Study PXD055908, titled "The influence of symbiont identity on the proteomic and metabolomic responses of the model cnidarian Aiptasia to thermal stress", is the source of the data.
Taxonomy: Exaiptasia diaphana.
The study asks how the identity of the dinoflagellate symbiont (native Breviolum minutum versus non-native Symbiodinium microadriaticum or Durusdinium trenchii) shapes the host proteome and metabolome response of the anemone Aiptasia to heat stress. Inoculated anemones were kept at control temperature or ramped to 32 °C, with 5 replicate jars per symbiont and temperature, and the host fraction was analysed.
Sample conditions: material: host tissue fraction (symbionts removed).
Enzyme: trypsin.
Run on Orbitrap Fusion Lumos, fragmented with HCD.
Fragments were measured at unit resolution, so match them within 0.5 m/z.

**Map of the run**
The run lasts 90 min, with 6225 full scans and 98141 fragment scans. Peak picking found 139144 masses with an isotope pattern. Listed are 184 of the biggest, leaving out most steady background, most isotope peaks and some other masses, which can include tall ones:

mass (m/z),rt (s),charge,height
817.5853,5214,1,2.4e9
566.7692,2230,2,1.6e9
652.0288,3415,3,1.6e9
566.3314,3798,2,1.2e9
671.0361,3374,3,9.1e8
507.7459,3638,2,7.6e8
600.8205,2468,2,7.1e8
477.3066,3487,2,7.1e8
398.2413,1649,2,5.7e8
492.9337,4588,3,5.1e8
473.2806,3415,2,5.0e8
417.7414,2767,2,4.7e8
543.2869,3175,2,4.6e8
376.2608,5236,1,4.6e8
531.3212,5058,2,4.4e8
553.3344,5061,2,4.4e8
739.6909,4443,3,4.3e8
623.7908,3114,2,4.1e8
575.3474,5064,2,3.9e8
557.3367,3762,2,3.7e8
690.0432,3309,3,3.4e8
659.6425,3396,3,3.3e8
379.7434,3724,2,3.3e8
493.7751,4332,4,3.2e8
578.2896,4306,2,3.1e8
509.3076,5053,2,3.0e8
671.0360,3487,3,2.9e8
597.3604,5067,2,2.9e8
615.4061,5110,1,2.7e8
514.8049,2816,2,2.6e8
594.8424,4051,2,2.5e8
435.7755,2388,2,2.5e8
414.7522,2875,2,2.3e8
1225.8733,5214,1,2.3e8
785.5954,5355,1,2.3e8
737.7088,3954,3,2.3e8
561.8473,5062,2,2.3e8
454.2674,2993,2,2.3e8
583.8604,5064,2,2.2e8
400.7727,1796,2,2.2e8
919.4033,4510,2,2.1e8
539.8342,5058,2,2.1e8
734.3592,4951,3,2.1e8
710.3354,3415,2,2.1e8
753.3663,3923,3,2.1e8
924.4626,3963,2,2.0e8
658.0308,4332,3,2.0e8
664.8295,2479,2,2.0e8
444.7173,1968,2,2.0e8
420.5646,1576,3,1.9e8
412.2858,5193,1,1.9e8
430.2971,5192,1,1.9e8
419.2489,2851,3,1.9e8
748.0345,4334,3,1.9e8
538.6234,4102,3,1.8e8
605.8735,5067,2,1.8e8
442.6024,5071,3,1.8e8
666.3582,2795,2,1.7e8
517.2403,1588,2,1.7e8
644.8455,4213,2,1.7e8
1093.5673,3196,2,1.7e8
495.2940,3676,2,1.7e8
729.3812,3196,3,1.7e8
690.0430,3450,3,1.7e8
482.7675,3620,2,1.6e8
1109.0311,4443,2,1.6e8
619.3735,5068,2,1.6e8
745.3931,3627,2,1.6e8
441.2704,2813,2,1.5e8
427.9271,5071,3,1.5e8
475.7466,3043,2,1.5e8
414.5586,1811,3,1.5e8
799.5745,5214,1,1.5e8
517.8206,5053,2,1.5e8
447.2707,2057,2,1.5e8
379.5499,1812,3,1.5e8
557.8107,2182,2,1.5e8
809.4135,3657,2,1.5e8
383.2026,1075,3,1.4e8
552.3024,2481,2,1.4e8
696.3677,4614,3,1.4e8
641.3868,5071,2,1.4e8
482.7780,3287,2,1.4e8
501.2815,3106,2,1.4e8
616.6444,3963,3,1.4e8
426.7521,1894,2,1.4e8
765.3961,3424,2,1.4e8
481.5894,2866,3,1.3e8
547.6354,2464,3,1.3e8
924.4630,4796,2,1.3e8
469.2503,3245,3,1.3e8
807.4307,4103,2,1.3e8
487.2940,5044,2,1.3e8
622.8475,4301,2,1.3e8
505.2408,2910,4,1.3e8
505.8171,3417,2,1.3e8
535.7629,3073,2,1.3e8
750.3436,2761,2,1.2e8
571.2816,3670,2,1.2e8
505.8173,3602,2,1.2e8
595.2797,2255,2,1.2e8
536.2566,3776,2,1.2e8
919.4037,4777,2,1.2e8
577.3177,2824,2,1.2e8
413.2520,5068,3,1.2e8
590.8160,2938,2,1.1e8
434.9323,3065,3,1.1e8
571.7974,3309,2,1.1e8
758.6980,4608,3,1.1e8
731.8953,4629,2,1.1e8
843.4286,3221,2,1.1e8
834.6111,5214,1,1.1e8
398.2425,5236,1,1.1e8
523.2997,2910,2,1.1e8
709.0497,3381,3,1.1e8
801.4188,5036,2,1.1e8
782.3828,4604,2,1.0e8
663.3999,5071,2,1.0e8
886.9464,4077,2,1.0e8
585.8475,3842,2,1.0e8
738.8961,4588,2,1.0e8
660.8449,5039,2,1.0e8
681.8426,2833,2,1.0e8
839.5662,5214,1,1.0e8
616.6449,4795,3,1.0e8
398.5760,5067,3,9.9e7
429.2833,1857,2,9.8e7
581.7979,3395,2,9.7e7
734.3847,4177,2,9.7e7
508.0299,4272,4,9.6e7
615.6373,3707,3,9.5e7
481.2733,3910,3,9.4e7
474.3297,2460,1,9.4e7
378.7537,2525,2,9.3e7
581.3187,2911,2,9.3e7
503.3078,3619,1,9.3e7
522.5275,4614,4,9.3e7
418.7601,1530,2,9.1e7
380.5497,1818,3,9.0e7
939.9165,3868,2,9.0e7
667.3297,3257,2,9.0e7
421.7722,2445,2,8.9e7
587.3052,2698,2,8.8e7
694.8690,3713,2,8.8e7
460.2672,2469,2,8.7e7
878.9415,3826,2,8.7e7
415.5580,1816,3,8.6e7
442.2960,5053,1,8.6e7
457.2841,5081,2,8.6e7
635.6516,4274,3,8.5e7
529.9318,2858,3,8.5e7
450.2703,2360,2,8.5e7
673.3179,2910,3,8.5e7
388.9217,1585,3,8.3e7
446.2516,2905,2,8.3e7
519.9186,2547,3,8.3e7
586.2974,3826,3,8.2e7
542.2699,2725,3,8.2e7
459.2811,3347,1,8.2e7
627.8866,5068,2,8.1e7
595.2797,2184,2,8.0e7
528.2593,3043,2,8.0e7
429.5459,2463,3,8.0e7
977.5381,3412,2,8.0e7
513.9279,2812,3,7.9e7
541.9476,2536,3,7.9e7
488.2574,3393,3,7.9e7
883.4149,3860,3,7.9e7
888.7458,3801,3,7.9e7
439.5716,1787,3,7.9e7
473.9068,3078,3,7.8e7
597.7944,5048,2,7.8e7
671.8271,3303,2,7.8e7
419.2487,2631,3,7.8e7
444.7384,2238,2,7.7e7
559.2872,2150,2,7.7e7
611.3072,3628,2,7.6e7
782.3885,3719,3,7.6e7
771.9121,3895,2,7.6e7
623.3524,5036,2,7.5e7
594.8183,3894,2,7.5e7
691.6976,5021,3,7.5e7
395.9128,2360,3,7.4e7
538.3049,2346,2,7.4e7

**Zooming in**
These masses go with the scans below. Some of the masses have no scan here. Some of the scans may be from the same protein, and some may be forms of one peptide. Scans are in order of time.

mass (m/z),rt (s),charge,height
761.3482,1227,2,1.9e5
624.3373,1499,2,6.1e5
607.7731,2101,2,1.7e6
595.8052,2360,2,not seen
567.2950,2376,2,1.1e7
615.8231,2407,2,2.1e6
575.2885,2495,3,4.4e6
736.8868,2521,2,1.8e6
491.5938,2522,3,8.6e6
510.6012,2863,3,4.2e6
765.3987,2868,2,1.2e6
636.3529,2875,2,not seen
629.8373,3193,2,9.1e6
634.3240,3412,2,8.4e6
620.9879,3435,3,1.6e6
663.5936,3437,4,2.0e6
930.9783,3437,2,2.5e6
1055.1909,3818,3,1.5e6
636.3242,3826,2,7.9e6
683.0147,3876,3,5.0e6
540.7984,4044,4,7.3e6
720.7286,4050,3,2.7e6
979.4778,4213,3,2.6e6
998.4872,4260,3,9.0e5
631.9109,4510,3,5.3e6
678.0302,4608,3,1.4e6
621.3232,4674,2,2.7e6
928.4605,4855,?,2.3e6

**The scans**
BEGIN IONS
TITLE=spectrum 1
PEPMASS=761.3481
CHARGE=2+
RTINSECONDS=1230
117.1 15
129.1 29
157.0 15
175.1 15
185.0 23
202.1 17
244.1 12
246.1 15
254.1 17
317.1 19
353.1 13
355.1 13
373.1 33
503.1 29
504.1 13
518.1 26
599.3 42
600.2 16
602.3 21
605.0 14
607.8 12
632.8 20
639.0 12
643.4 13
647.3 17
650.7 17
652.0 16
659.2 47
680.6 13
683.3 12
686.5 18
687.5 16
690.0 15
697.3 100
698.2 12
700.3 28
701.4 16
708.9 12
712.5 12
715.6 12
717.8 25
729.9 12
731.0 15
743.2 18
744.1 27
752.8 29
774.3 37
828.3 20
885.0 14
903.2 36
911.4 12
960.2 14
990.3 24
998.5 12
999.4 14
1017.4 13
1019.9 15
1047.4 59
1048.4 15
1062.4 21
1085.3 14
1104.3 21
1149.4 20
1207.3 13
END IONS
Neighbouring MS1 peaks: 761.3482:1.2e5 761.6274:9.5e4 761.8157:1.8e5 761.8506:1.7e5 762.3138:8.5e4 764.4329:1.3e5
Peptide: SPSTSSM(+15.99)QTPEPTR (99%)
From: Lamin (A0A913XHC1)
Matched peaks:
m/z 175.1: y1
m/z 599.3: y5
m/z 700.3: y6
m/z 828.3: y7
m/z 1062.4: y9
m/z 717.8: y13++
m/z 185.0: b2
m/z 254.1: b3-H2O
m/z 355.1: b4-H2O
m/z 244.1: a3
m/z 157.0: a2 or y1-H2O
m/z 373.1: y3 or b4
m/z 1149.4: y10 or b11
m/z 600.2: y5 M+1
m/z 701.4: y6 M+1

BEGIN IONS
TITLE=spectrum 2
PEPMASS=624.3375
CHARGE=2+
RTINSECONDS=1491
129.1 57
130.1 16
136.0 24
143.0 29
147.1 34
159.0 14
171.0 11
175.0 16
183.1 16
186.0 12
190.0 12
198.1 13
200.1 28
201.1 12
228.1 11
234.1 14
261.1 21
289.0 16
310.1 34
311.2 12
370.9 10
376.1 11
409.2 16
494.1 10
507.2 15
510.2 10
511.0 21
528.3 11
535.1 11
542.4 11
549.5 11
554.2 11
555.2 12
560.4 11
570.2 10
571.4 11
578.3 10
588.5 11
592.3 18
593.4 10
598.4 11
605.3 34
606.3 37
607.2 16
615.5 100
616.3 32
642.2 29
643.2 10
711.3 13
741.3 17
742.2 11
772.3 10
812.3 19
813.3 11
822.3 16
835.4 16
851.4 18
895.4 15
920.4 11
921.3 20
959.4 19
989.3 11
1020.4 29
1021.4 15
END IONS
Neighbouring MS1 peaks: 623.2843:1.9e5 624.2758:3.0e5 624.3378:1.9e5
Peptide: QVGKDDPVVYK (99%)
From: Lamin (A0A913XHC1)
Matched peaks:
m/z 147.1: y1
m/z 310.1: y2
m/z 409.2: y3
m/z 605.3: y5
m/z 835.4: y7
m/z 1020.4: y9
m/z 560.4: y10++
m/z 228.1: b2
m/z 528.3: b5
m/z 129.1: y1-H2O
m/z 510.2: b5-H2O
m/z 920.4: b9-H2O
m/z 200.1: a2
m/z 615.5: prec-H2O++
m/z 616.3: prec-NH3++
m/z 136.0: imm(Y)
m/z 1021.4: y9 M+1

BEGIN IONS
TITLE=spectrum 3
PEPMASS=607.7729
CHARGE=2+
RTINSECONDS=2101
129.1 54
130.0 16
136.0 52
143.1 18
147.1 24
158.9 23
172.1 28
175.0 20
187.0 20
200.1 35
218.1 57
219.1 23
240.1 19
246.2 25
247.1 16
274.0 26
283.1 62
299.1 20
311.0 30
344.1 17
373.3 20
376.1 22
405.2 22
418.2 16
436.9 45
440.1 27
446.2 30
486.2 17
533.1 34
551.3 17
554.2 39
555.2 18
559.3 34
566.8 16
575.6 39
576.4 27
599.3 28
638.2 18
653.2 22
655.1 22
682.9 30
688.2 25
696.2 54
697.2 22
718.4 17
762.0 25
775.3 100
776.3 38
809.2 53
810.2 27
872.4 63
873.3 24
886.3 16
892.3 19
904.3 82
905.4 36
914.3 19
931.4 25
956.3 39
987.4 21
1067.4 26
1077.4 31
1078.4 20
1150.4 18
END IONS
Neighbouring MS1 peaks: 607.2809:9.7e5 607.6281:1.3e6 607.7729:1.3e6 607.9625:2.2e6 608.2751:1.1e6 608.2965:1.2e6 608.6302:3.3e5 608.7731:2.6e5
Peptide: M(+15.99)YESELAEAR (99%)
From: Lamin (A0A913XHC1)
Matched peaks:
m/z 175.0: y1
m/z 246.2: y2
m/z 446.2: y4
m/z 559.3: y5
m/z 688.2: y6
m/z 775.3: y7
m/z 904.3: y8
m/z 1067.4: y9
m/z 311.0: b2
m/z 440.1: b3
m/z 638.2: b5-H2O
m/z 283.1: a2
m/z 136.0: imm(Y)
m/z 776.3: y7 M+1
m/z 905.4: y8 M+1

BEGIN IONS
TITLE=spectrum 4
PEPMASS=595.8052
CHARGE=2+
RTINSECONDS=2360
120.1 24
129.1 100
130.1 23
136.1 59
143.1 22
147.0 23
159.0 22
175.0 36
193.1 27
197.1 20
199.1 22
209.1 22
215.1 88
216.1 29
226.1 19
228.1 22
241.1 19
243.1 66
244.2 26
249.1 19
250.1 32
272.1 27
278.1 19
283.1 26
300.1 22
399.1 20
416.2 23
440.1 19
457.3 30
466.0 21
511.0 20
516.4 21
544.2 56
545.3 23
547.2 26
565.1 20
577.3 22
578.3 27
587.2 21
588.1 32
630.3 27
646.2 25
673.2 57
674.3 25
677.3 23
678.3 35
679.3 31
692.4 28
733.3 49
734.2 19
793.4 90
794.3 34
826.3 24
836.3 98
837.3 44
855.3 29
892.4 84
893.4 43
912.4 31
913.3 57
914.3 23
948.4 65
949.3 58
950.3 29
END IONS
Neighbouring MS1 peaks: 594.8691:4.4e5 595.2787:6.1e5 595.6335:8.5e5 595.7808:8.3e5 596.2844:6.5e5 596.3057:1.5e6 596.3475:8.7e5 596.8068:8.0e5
Peptide: ELSQSVD(+57.02)SLR (40%); alternatively something else (60%)
From: Lamin (A0A913XHC1), if the peptide is right
Matched peaks:
m/z 175.0: y1
m/z 547.2: y4
m/z 646.2: y5
m/z 733.3: y6
m/z 948.4: y8
m/z 243.1: b2
m/z 440.1: b4-H2O
m/z 215.1: a2
m/z 734.2: y6 M+1

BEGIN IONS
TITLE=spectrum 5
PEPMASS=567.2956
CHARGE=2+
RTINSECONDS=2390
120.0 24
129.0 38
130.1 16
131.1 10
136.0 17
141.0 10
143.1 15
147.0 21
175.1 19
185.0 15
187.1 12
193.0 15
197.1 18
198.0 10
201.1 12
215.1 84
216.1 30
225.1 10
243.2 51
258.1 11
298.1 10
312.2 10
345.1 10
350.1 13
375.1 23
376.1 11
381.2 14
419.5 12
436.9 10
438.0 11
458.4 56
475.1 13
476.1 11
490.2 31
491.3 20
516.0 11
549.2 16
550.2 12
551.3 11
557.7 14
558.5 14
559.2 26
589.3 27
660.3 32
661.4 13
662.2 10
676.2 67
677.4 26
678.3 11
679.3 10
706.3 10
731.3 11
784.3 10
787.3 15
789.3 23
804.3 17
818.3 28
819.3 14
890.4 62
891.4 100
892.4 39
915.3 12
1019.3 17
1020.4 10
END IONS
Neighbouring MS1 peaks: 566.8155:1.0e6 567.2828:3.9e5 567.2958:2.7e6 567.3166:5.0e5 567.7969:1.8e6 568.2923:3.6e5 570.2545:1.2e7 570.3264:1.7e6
Peptide: ELSQSVDSLR (99%)
From: Lamin (A0A913XHC1)
Matched peaks:
m/z 175.1: y1
m/z 375.1: y3
m/z 490.2: y4
m/z 589.3: y5
m/z 676.2: y6
m/z 804.3: y7
m/z 891.4: y8
m/z 243.2: b2
m/z 787.3: y7-NH3
m/z 225.1: b2-H2O
m/z 312.2: b3-H2O
m/z 215.1: a2
m/z 731.3: a7
m/z 818.3: a8
m/z 558.5: prec-H2O++
m/z 677.4: y6 M+1
m/z 892.4: y8 M+1

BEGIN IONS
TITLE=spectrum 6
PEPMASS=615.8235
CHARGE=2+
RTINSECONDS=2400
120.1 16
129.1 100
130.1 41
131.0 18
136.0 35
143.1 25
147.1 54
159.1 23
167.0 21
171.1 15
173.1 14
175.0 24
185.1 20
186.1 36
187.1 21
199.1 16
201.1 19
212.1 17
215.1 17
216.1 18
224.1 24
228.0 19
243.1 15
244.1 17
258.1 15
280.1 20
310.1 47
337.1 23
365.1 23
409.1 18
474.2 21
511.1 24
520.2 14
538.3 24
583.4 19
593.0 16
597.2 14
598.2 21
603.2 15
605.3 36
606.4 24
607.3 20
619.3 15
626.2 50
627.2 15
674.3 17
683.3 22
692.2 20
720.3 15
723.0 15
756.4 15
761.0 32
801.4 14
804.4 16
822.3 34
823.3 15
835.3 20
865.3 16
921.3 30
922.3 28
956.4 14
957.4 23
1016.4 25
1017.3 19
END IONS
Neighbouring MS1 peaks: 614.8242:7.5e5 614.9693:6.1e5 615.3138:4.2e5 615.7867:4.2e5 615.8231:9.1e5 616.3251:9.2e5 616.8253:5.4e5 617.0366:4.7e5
Relative to scan 2, the neutral mass is about 17.03 Da lighter. The peaks in common include that scan's y1, y2, y3, y5 and y7. Moved by the same mass: that scan's b5 to 511.1.
Peptide: (-17.03)-QVGKDDPVVYK (99%)
From: Lamin (A0A913XHC1)
Matched peaks:
m/z 147.1: y1
m/z 310.1: y2
m/z 409.1: y3
m/z 605.3: y5
m/z 720.3: y6
m/z 835.3: y7
m/z 511.1: b5
m/z 626.2: b6
m/z 822.3: b8
m/z 921.3: b9
m/z 129.1: y1-H2O
m/z 804.4: b8-H2O
m/z 598.2: a6
m/z 136.0: imm(Y)
m/z 627.2: b6 M+1
m/z 823.3: b8 M+1

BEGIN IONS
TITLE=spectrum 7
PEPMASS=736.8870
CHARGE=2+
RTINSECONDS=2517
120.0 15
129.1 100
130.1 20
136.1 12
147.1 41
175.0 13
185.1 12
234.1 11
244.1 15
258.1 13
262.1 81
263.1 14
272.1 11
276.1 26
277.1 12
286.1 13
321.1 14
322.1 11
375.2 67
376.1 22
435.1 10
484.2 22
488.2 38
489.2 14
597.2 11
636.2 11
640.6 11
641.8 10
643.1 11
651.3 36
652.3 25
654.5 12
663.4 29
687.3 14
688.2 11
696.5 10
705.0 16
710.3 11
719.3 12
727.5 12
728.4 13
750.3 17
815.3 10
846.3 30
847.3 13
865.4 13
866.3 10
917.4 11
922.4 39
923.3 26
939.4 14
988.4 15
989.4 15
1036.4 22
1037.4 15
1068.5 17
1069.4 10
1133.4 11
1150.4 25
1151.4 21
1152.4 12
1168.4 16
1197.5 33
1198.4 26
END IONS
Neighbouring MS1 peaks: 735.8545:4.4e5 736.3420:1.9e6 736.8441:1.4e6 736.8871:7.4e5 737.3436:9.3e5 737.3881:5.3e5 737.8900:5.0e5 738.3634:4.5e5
Peptide: FKEETQLLYSSK (99%)
From: Lamin (A0A913XHC1)
Matched peaks:
m/z 147.1: y1
m/z 234.1: y2
m/z 321.1: y3
m/z 484.2: y4
m/z 597.2: y5
m/z 710.3: y6
m/z 939.4: y8
m/z 1068.5: y9
m/z 1197.5: y10
m/z 663.4: y11++
m/z 276.1: b2
m/z 129.1: y1-H2O
m/z 258.1: b2-H2O
m/z 136.1: imm(Y)
m/z 1069.4: y9 M+1
m/z 1198.4: y10 M+1

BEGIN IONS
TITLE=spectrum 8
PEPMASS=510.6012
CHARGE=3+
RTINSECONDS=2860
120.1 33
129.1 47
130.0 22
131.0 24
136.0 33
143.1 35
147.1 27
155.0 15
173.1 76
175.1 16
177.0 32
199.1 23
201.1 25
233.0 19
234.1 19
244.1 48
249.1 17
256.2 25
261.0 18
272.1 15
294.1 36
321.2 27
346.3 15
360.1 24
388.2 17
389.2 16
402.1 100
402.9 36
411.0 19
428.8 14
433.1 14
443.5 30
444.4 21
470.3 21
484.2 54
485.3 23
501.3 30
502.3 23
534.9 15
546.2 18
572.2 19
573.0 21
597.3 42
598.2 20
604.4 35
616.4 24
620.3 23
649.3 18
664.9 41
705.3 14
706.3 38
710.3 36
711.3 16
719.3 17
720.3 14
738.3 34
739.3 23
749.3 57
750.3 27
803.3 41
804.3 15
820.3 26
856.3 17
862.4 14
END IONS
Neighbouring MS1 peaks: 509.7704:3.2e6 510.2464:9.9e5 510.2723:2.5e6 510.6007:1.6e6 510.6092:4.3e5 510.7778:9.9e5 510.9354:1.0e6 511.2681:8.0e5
Compared with scan 7, the neutral mass is about 57.02 Da heavier. Shared peaks include scan 7's y1, y2, y3, y4, y5 and y6.
Peptide: (+57.02)-FKEETQLLYSSK (60%); alternatively FKE(+57.02)ETQLLYSSK (5%); alternatively something else (35%)
From: Lamin (A0A913XHC1), if the peptide is right
Matched peaks (best match):
m/z 147.1: y1
m/z 234.1: y2
m/z 321.2: y3
m/z 484.2: y4
m/z 597.3: y5
m/z 710.3: y6
m/z 470.3: y8++
m/z 534.9: y9++
m/z 820.3: b6
m/z 649.3: b10++
m/z 129.1: y1-H2O
m/z 177.0: a1
m/z 120.1: imm(F)
m/z 136.0: imm(Y)
m/z 485.3: y4 M+1
m/z 598.2: y5 M+1
m/z 711.3: y6 M+1

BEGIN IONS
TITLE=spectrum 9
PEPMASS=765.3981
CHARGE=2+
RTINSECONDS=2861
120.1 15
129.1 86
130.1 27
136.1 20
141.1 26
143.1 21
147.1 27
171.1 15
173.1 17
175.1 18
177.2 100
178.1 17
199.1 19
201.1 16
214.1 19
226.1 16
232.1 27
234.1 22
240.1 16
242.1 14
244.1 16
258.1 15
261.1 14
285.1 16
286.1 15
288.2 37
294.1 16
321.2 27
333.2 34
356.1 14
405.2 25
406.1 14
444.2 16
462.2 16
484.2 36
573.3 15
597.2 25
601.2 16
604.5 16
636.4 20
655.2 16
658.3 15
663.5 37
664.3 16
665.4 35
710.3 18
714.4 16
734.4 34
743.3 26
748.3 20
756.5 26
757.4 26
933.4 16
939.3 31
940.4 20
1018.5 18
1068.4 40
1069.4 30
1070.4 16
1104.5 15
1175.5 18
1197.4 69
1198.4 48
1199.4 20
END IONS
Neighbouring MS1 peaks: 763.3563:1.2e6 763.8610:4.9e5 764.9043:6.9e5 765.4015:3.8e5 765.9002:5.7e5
Compared with scan 7, the neutral mass is about 57.02 Da heavier. Recurring here: that scan's y3, y4, y5, y6, y8, y9, y10 and y11++. Moved by the same mass: that scan's b2 to 333.2.
Peptide: (+57.02)-FKEETQLLYSSK (80%); alternatively something else (20%)
From: Lamin (A0A913XHC1), if the peptide is right
Matched peaks:
m/z 147.1: y1
m/z 234.1: y2
m/z 321.2: y3
m/z 484.2: y4
m/z 597.2: y5
m/z 710.3: y6
m/z 939.3: y8
m/z 1068.4: y9
m/z 1197.4: y10
m/z 663.5: y11++
m/z 333.2: b2
m/z 462.2: b3
m/z 933.4: b7
m/z 129.1: y1-H2O
m/z 444.2: b3-H2O
m/z 573.3: b4-H2O
m/z 177.2: a1
m/z 756.5: prec-H2O++
m/z 120.1: imm(F)
m/z 136.1: imm(Y)
m/z 940.4: y8 M+1
m/z 1069.4: y9 M+1
m/z 1198.4: y10 M+1

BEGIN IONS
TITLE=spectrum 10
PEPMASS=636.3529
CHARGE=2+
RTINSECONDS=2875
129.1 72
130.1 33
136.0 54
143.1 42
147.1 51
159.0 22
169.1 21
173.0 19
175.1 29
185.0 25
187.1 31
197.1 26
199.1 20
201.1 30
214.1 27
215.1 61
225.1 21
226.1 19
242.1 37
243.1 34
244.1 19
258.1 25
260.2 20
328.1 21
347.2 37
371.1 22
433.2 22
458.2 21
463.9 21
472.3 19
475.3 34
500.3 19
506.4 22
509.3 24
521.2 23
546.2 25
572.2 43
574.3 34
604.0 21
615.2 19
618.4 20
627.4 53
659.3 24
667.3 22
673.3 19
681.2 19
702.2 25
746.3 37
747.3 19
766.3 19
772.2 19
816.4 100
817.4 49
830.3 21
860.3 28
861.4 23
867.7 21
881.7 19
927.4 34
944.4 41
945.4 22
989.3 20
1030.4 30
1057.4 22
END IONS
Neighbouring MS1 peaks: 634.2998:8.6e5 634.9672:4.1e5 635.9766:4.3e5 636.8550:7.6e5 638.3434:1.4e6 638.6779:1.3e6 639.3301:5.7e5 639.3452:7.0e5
Peptide: VDLQNQVQSLK (99%)
From: Lamin (A0A913XHC1)
Matched peaks:
m/z 147.1: y1
m/z 260.2: y2
m/z 347.2: y3
m/z 475.3: y4
m/z 574.3: y5
m/z 702.2: y6
m/z 816.4: y7
m/z 944.4: y8
m/z 1057.4: y9
m/z 215.1: b2
m/z 328.1: b3
m/z 129.1: y1-H2O
m/z 242.1: y2-H2O
m/z 458.2: y4-NH3
m/z 197.1: b2-H2O
m/z 681.2: b6-NH3
m/z 187.1: a2
m/z 627.4: prec-H2O++
m/z 817.4: y7 M+1
m/z 945.4: y8 M+1

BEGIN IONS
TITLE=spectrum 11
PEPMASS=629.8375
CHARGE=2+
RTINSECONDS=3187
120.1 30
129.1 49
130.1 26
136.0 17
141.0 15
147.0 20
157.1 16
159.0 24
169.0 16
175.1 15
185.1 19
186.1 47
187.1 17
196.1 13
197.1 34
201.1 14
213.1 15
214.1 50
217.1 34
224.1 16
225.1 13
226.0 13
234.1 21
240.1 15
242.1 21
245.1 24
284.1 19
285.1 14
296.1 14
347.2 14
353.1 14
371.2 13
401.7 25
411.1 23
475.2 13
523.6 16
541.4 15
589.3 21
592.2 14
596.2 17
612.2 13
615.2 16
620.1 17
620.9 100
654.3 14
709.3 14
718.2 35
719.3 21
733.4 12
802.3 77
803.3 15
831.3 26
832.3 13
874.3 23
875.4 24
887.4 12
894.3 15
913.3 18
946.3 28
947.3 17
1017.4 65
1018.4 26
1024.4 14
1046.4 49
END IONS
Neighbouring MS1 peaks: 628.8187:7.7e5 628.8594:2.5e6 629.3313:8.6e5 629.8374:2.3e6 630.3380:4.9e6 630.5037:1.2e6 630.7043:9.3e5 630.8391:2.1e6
Peptide: QLADLENQLSK (99%)
From: Lamin (A0A913XHC1)
Matched peaks:
m/z 147.0: y1
m/z 234.1: y2
m/z 347.2: y3
m/z 475.2: y4
m/z 589.3: y5
m/z 718.2: y6
m/z 831.3: y7
m/z 946.3: y8
m/z 1017.4: y9
m/z 242.1: b2
m/z 129.1: y1-H2O
m/z 224.1: b2-H2O
m/z 296.1: b3-NH3
m/z 411.1: b4-NH3
m/z 894.3: b8-H2O
m/z 214.1: a2
m/z 620.9: prec-H2O++
m/z 719.3: y6 M+1
m/z 832.3: y7 M+1
m/z 947.3: y8 M+1
m/z 1018.4: y9 M+1

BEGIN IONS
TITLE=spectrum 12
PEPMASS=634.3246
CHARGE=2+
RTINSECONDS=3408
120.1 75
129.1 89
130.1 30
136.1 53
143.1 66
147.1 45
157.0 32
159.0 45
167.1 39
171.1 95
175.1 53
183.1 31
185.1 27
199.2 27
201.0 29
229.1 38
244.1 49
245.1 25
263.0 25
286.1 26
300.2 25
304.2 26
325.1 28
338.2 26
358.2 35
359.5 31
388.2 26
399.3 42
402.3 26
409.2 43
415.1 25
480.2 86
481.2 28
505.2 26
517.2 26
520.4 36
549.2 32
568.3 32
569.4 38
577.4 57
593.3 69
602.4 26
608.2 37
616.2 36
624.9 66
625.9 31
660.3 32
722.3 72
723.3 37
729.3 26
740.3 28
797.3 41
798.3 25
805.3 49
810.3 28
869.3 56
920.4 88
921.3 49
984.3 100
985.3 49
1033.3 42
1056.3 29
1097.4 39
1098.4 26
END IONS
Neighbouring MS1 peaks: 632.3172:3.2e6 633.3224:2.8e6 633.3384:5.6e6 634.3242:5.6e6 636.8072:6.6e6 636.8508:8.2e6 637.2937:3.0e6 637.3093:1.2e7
Peptide: VALDM(+15.99)EIAAYR (99%)
From: Lamin (A0A913XHC1)
Matched peaks:
m/z 175.1: y1
m/z 338.2: y2
m/z 409.2: y3
m/z 480.2: y4
m/z 593.3: y5
m/z 722.3: y6
m/z 869.3: y7
m/z 984.3: y8
m/z 1097.4: y9
m/z 549.2: y9++
m/z 171.1: b2
m/z 399.3: b4
m/z 157.0: y1-H2O
m/z 143.1: a2
m/z 136.1: imm(Y)
m/z 481.2: y4 M+1
m/z 723.3: y6 M+1
m/z 985.3: y8 M+1
m/z 1098.4: y9 M+1

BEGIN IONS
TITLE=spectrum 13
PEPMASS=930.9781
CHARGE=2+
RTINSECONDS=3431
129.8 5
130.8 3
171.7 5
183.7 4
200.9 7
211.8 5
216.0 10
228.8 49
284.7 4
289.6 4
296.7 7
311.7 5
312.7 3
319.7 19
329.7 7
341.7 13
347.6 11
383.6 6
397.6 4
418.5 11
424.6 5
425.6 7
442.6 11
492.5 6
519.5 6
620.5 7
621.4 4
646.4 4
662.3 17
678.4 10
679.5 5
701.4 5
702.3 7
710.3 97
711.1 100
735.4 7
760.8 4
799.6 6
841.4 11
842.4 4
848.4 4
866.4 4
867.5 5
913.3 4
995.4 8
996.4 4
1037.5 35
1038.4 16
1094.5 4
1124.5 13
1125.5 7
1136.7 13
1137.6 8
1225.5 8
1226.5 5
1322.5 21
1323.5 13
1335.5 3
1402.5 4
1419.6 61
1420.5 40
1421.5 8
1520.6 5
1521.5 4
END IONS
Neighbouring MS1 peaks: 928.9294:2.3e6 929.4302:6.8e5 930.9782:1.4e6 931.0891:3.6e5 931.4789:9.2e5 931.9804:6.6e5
Peptide: LNITPPTSPVYGSGGASSR (99%)
From: Lamin (A0A913XHC1)
Matched peaks:
m/z 678.4: y8
m/z 841.4: y9
m/z 1037.5: y11
m/z 519.5: y11++
m/z 1124.5: y12
m/z 1225.5: y13
m/z 1322.5: y14
m/z 662.3: y14++
m/z 1419.6: y15
m/z 710.3: y15++
m/z 1520.6: y16
m/z 760.8: y16++
m/z 1402.5: y15-NH3
m/z 679.5: y8 M+1
m/z 842.4: y9 M+1
m/z 1038.4: y11 M+1
m/z 1125.5: y12 M+1
m/z 1226.5: y13 M+1
m/z 1323.5: y14 M+1
m/z 1420.5: y15 M+1
m/z 1521.5: y16 M+1

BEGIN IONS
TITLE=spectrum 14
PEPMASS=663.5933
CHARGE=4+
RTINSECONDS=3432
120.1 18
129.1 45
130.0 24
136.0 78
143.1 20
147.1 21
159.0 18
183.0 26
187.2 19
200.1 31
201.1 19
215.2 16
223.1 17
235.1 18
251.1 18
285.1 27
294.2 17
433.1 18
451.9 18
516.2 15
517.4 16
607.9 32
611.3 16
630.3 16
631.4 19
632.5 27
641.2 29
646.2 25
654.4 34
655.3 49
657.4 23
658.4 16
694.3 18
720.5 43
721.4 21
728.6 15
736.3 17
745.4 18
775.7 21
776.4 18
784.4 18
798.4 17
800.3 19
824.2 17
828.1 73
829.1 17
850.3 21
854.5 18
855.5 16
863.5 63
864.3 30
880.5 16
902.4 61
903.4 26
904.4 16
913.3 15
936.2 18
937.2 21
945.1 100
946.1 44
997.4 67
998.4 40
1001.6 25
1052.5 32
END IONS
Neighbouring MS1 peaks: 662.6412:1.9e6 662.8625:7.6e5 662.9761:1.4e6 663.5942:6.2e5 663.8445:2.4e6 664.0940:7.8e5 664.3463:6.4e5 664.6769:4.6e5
Peptide: AQSYVTIYASQGGGTHKPPSDIVFK (99%)
From: Lamin (A0A913XHC1)
Matched peaks:
m/z 147.1: y1
m/z 294.2: y2
m/z 902.4: y8
m/z 451.9: y8++
m/z 720.5: y14++
m/z 784.4: y15++
m/z 828.1: y16++
m/z 863.5: y17++
m/z 945.1: y18++
m/z 1001.6: y19++
m/z 1052.5: y20++
m/z 200.1: b2
m/z 997.4: b9
m/z 129.1: y1-H2O
m/z 183.0: b2-NH3
m/z 433.1: b4-NH3
m/z 745.4: b7-H2O
m/z 120.1: imm(F)
m/z 136.0: imm(Y)
m/z 903.4: y8 M+1
m/z 998.4: b9 M+1

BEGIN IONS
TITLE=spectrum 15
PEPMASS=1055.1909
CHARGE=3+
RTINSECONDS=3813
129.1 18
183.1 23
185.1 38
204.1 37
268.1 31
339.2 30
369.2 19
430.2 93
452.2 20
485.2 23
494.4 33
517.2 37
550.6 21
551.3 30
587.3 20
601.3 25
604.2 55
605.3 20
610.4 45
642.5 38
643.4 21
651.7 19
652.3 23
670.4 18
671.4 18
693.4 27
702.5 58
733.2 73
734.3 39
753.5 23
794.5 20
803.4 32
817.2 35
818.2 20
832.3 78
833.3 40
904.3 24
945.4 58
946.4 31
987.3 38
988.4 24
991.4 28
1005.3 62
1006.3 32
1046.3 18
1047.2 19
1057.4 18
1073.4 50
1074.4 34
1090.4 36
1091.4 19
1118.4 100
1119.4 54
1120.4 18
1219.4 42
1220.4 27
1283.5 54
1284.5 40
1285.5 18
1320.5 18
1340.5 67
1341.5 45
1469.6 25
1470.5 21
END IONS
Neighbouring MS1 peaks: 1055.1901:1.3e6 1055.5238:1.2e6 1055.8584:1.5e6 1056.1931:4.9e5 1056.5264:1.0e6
Peptide: ARTEETESTITTTTTAEGPIQIVESSPEGK (99%)
From: Lamin (A0A913XHC1)
Matched peaks:
m/z 204.1: y2
m/z 430.2: y4
m/z 517.2: y5
m/z 604.2: y6
m/z 733.2: y7
m/z 832.3: y8
m/z 945.4: y9
m/z 1073.4: y10
m/z 1283.5: y12
m/z 642.5: y12++
m/z 1340.5: y13
m/z 1469.6: y14
m/z 817.2: b7
m/z 904.3: b8
m/z 1005.3: b9
m/z 1118.4: b10
m/z 1219.4: b11
m/z 610.4: b11++
m/z 1320.5: b12
m/z 1046.3: b20++
m/z 129.1: y1-H2O
m/z 803.4: b15-H2O++
m/z 605.3: y6 M+1
m/z 734.3: y7 M+1
m/z 818.2: b7 M+1
m/z 833.3: y8 M+1
m/z 946.4: y9 M+1
m/z 1006.3: b9 M+1
m/z 1074.4: y10 M+1
m/z 1119.4: b10 M+1
m/z 1220.4: b11 M+1
m/z 1284.5: y12 M+1
m/z 1341.5: y13 M+1
m/z 1470.5: y14 M+1

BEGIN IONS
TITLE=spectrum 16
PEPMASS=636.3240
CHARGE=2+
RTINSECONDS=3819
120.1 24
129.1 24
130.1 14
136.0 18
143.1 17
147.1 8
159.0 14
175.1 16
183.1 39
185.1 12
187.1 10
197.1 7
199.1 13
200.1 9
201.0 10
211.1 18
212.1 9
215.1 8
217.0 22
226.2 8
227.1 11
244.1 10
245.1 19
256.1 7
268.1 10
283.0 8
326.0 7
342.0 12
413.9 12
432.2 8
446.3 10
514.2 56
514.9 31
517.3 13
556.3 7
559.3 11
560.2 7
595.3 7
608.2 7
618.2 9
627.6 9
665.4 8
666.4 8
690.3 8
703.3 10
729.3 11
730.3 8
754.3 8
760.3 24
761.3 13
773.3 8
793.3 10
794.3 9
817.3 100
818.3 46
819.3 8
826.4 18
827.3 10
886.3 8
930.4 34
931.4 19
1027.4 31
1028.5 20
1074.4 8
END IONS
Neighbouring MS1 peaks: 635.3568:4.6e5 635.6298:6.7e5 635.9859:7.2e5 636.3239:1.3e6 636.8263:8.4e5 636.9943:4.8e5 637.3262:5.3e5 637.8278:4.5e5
Peptide: DEPLGGWTIQR (99%)
From: Lamin (A0A913XHC1)
Matched peaks:
m/z 175.1: y1
m/z 517.3: y4
m/z 703.3: y5
m/z 760.3: y6
m/z 817.3: y7
m/z 930.4: y8
m/z 1027.4: y9
m/z 514.2: y9++
m/z 245.1: b2
m/z 342.0: b3
m/z 227.1: b2-H2O
m/z 217.0: a2
m/z 627.6: prec-H2O++
m/z 159.0: imm(W)
m/z 761.3: y6 M+1
m/z 818.3: y7 M+1
m/z 931.4: y8 M+1
m/z 1028.5: y9 M+1

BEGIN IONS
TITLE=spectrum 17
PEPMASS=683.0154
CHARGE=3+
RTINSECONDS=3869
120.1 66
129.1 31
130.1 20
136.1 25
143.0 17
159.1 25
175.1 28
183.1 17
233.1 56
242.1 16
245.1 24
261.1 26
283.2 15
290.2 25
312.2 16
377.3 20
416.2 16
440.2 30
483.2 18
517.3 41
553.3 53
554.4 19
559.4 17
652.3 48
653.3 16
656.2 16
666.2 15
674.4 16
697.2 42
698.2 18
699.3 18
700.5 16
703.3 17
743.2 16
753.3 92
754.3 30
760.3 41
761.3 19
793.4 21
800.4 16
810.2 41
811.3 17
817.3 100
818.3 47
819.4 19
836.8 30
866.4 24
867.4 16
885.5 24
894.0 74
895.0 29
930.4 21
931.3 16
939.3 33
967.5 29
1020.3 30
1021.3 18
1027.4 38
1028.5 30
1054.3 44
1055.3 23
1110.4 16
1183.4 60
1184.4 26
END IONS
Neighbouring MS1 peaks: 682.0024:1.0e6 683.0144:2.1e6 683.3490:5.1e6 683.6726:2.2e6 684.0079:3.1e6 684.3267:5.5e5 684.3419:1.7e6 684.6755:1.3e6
Compared with scan 16, the neutral mass is about 775.39 Da heavier. Shared peaks include scan 16's y1, y4, y5, y6, y7, y8 and y9. Shifted by that mass: that scan's b2 to 1020.3 (b9 here).
Peptide: LFNSGEKDEPLGGWTIQR (99%)
From: Lamin (A0A913XHC1)
Matched peaks:
m/z 175.1: y1
m/z 416.2: y3
m/z 517.3: y4
m/z 703.3: y5
m/z 760.3: y6
m/z 817.3: y7
m/z 930.4: y8
m/z 1027.4: y9
m/z 793.4: y14++
m/z 836.8: y15++
m/z 894.0: y16++
m/z 967.5: y17++
m/z 261.1: b2
m/z 1020.3: b9
m/z 559.4: b10++
m/z 233.1: a2
m/z 120.1: imm(F)
m/z 159.1: imm(W)
m/z 761.3: y6 M+1
m/z 818.3: y7 M+1
m/z 1021.3: b9 M+1
m/z 1028.5: y9 M+1

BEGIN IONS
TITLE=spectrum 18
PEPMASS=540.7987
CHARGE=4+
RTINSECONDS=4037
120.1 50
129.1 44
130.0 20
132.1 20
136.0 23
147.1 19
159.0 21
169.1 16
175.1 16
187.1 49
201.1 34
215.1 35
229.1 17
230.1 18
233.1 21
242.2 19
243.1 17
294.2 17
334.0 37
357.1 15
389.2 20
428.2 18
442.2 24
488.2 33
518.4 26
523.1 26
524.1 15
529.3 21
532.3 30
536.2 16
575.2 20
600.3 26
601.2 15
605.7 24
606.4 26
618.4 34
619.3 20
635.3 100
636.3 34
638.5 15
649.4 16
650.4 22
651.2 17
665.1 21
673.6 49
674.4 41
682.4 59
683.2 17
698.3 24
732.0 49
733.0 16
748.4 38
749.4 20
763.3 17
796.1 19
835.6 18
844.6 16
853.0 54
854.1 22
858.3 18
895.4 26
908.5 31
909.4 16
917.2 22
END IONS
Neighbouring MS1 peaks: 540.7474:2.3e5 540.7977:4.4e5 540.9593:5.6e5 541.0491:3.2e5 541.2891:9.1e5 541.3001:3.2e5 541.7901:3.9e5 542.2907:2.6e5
Peptide: VDLQNQVQSLKEELNFKK (99%)
From: Lamin (A0A913XHC1)
Matched peaks:
m/z 147.1: y1
m/z 536.2: y4
m/z 649.4: y5
m/z 575.2: y9++
m/z 618.4: y10++
m/z 682.4: y11++
m/z 732.0: y12++
m/z 796.1: y13++
m/z 853.0: y14++
m/z 917.2: y15++
m/z 215.1: b2
m/z 698.3: b6
m/z 129.1: y1-H2O
m/z 187.1: a2
m/z 518.4: y4-H2O or y8++
m/z 120.1: imm(F)

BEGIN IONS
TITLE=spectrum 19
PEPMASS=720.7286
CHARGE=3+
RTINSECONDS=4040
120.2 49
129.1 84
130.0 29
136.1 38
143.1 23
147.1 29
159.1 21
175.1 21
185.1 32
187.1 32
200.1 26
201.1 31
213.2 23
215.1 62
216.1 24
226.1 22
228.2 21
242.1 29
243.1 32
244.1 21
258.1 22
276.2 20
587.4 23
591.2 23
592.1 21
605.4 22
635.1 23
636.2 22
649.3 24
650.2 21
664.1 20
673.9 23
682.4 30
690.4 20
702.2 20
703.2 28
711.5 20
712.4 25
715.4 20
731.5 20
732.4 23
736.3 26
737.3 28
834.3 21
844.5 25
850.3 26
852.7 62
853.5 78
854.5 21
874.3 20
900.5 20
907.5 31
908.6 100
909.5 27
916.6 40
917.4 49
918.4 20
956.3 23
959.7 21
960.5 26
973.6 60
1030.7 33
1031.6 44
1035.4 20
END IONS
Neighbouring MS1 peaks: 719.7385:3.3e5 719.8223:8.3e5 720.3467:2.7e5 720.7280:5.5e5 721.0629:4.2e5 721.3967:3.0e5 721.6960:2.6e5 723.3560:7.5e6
Same neutral mass as scan 18, in a different charge state and at about the same time. Shared peaks include scan 18's b2, y1, y5, y11++, y12++, y14++ and y15++.
Peptide: VDLQNQVQSLKEELNFKK (99%)
From: Lamin (A0A913XHC1)
Matched peaks:
m/z 147.1: y1
m/z 649.3: y5
m/z 907.5: y7
m/z 1035.4: y8
m/z 682.4: y11++
m/z 732.4: y12++
m/z 852.7: y14++
m/z 917.4: y15++
m/z 973.6: y16++
m/z 1030.7: y17++
m/z 215.1: b2
m/z 129.1: y1-H2O
m/z 258.1: y2-NH3
m/z 187.1: a2
m/z 120.2: imm(F)

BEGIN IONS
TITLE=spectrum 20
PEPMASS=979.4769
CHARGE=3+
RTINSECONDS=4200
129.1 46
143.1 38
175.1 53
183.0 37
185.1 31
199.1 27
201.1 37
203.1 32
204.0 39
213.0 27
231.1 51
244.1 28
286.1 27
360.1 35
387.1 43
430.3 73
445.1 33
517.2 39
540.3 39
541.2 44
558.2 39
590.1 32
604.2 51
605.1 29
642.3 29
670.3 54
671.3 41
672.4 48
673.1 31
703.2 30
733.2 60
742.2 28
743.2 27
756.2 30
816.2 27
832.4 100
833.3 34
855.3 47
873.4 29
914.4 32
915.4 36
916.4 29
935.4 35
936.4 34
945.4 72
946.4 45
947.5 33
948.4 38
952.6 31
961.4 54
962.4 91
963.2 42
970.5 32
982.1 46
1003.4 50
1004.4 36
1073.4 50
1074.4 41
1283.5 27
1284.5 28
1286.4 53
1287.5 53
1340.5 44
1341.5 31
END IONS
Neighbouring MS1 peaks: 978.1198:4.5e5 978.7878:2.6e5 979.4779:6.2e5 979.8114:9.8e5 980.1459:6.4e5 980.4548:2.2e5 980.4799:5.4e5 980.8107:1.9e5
Relative to scan 15, the neutral mass is about 227.14 Da lighter. Shared peaks include that scan's y6, y7, y8, y9, y10, y12, y12++ and y13. Moved by the same mass: scan 15's b7 to 590.1 (b5 here).
Peptide: TEETESTITTTTTAEGPIQIVESSPEGK (90%)
From: Lamin (A0A913XHC1)
Matched peaks:
m/z 204.0: y2
m/z 430.3: y4
m/z 517.2: y5
m/z 604.2: y6
m/z 733.2: y7
m/z 832.4: y8
m/z 945.4: y9
m/z 1073.4: y10
m/z 1283.5: y12
m/z 642.3: y12++
m/z 1340.5: y13
m/z 231.1: b2
m/z 360.1: b3
m/z 590.1: b5
m/z 129.1: y1-H2O
m/z 213.0: b2-H2O
m/z 873.4: b8-H2O
m/z 203.1: a2
m/z 833.3: y8 M+1
m/z 946.4: y9 M+1
m/z 1074.4: y10 M+1
m/z 1341.5: y13 M+1

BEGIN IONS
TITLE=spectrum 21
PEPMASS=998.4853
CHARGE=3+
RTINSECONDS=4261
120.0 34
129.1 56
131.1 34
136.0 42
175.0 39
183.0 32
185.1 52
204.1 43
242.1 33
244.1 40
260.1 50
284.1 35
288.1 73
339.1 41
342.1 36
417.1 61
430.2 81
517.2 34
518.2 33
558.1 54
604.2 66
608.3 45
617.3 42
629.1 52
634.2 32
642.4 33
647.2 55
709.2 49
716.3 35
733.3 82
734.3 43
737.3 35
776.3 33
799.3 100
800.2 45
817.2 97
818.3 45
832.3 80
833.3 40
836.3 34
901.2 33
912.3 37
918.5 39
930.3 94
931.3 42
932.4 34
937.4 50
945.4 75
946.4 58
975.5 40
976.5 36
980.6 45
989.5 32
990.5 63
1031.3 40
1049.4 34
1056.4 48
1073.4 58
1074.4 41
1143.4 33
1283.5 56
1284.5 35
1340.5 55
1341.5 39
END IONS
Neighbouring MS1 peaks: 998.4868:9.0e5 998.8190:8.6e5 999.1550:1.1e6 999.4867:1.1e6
Relative to scan 20, this peptide measures about 57.03 Da heavier. The peaks in common include scan 20's y5, y6, y7, y8, y9, y10, y12 and y13. Shifted by that mass: that scan's b2 to 288.1, b3 to 417.1, b5 to 647.2.
Peptide: (+57.02)-TEETESTITTTTTAEGPIQIVESSPEGK (50%); alternatively TE(+57.02)ETESTITTTTTAEGPIQIVESSPEGK (20%); alternatively something else (30%)
From: Lamin (A0A913XHC1), if the peptide is right
Matched peaks (best match):
m/z 204.1: y2
m/z 430.2: y4
m/z 517.2: y5
m/z 604.2: y6
m/z 733.3: y7
m/z 832.3: y8
m/z 945.4: y9
m/z 1073.4: y10
m/z 1283.5: y12
m/z 1340.5: y13
m/z 288.1: b2
m/z 417.1: b3
m/z 647.2: b5
m/z 1049.4: b9
m/z 129.1: y1-H2O
m/z 629.1: b5-H2O
m/z 817.2: b7-H2O
m/z 131.1: a1
m/z 260.1: a2
m/z 818.3: b7-H2O M+1
m/z 833.3: y8 M+1
m/z 946.4: y9 M+1
m/z 1074.4: y10 M+1
m/z 1284.5: y12 M+1
m/z 1341.5: y13 M+1

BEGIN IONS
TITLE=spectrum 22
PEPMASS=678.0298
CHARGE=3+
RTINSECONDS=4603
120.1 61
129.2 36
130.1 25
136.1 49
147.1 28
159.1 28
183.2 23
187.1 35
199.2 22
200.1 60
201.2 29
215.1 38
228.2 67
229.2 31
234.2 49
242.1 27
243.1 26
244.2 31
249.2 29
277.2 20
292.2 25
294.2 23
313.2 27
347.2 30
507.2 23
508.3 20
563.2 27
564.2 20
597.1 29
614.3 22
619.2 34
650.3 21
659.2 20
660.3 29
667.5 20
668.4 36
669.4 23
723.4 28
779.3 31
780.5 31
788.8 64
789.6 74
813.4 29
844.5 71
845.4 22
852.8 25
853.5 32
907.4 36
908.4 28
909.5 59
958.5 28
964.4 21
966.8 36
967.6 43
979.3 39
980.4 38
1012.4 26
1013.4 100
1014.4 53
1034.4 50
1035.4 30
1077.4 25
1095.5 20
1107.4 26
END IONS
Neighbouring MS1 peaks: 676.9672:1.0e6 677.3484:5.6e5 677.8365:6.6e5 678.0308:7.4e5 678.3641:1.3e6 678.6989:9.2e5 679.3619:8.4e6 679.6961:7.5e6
Relative to scan 19, the neutral mass is about 128.10 Da lighter. Recurring here: scan 19's b2 and y1. Shifted by that mass, divided by the ion's charge: scan 19's y7 to 779.3 (y6 here), y8 to 907.4 (y7 here), y14++ to 788.8 (y13++ here), y16++ to 909.5 (y15++ here), y17++ to 966.8 (y16++ here).
Peptide: VDLQNQVQSLKEELNFK (99%)
From: Lamin (A0A913XHC1)
Matched peaks:
m/z 147.1: y1
m/z 294.2: y2
m/z 650.3: y5
m/z 779.3: y6
m/z 907.4: y7
m/z 788.8: y13++
m/z 852.8: y14++
m/z 909.5: y15++
m/z 966.8: y16++
m/z 215.1: b2
m/z 1012.4: b9
m/z 507.2: b9++
m/z 813.4: b14++
m/z 277.2: y2-NH3
m/z 187.1: a2
m/z 563.2: b10++ or y14-H2O+++
m/z 1107.4: y9 or b10-H2O
m/z 120.1: imm(F)

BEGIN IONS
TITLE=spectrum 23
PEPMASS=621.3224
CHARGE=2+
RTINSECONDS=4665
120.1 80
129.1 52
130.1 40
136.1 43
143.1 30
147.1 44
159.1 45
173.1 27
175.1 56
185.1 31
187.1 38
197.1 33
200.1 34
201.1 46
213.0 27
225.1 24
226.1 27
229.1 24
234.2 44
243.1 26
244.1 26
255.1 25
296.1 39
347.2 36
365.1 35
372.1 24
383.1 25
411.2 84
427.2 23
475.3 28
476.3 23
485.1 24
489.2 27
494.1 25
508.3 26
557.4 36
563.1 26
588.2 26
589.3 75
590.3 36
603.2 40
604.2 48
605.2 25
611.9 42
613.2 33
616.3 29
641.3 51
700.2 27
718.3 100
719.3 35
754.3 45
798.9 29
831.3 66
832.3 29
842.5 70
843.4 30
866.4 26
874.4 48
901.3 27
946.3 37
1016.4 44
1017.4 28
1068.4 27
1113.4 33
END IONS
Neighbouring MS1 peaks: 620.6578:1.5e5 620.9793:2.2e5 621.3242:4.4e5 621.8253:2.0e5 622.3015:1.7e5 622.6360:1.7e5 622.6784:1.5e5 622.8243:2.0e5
Relative to scan 11, this peptide measures about 17.03 Da lighter. The peaks in common include that scan's y1, y2, y3, y4, y5, y6, y7 and y8. Moved by the same mass: scan 11's b2 to 225.1.
Peptide: (-17.03)-QLADLENQLSK (99%)
From: Lamin (A0A913XHC1)
Matched peaks:
m/z 147.1: y1
m/z 234.2: y2
m/z 347.2: y3
m/z 475.3: y4
m/z 589.3: y5
m/z 718.3: y6
m/z 831.3: y7
m/z 946.3: y8
m/z 225.1: b2
m/z 296.1: b3
m/z 411.2: b4
m/z 129.1: y1-H2O
m/z 197.1: a2
m/z 383.1: a4
m/z 590.3: y5 M+1
m/z 719.3: y6 M+1
m/z 832.3: y7 M+1

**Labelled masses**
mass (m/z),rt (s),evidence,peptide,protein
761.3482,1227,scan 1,SPSTSSM(+15.99)QTPEPTR,Lamin (A0A913XHC1)
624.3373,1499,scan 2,QVGKDDPVVYK,Lamin (A0A913XHC1)
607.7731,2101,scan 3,M(+15.99)YESELAEAR,Lamin (A0A913XHC1)
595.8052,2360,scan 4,ELSQSVD(+57.02)SLR (only a guess),"Lamin (A0A913XHC1), if the peptide is right"
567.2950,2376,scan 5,ELSQSVDSLR,Lamin (A0A913XHC1)
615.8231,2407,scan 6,(-17.03)-QVGKDDPVVYK,Lamin (A0A913XHC1)
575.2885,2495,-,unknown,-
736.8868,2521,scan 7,FKEETQLLYSSK,Lamin (A0A913XHC1)
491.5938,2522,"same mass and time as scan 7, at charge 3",FKEETQLLYSSK,Lamin (A0A913XHC1)
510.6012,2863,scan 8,(+57.02)-FKEETQLLYSSK (uncertain),"Lamin (A0A913XHC1), if the peptide is right"
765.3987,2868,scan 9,(+57.02)-FKEETQLLYSSK (uncertain),"Lamin (A0A913XHC1), if the peptide is right"
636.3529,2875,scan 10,VDLQNQVQSLK,Lamin (A0A913XHC1)
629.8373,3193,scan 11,QLADLENQLSK,Lamin (A0A913XHC1)
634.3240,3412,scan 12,VALDM(+15.99)EIAAYR,Lamin (A0A913XHC1)
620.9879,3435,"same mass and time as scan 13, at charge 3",LNITPPTSPVYGSGGASSR,Lamin (A0A913XHC1)
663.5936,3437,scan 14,AQSYVTIYASQGGGTHKPPSDIVFK,Lamin (A0A913XHC1)
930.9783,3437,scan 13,LNITPPTSPVYGSGGASSR,Lamin (A0A913XHC1)
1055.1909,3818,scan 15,ARTEETESTITTTTTAEGPIQIVESSPEGK,Lamin (A0A913XHC1)
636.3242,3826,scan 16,DEPLGGWTIQR,Lamin (A0A913XHC1)
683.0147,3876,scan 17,LFNSGEKDEPLGGWTIQR,Lamin (A0A913XHC1)
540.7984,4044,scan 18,VDLQNQVQSLKEELNFKK,Lamin (A0A913XHC1)
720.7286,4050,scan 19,VDLQNQVQSLKEELNFKK,Lamin (A0A913XHC1)
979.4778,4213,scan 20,TEETESTITTTTTAEGPIQIVESSPEGK,Lamin (A0A913XHC1)
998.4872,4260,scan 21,(+57.02)-TEETESTITTTTTAEGPIQIVESSPEGK (uncertain),"Lamin (A0A913XHC1), if the peptide is right"
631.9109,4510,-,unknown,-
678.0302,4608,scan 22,VDLQNQVQSLKEELNFK,Lamin (A0A913XHC1)
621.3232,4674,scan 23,(-17.03)-QLADLENQLSK,Lamin (A0A913XHC1)
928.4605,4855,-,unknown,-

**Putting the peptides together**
- Scans 1, 2, 3, 5, 6, 7, 10, 11, 12, 13, 14, 15, 16, 17, 18, 19, 20, 22 and 23: 16 peptides of Lamin (A0A913XHC1). These scans cover residues 7-20, 86-95, 146-156, 197-214, 268-279, 303-312, 376-386, 396-414, 421-450, 454-482 and 491-515 of its 574 residues. Scans 4, 8, 9 and 21 may belong here too.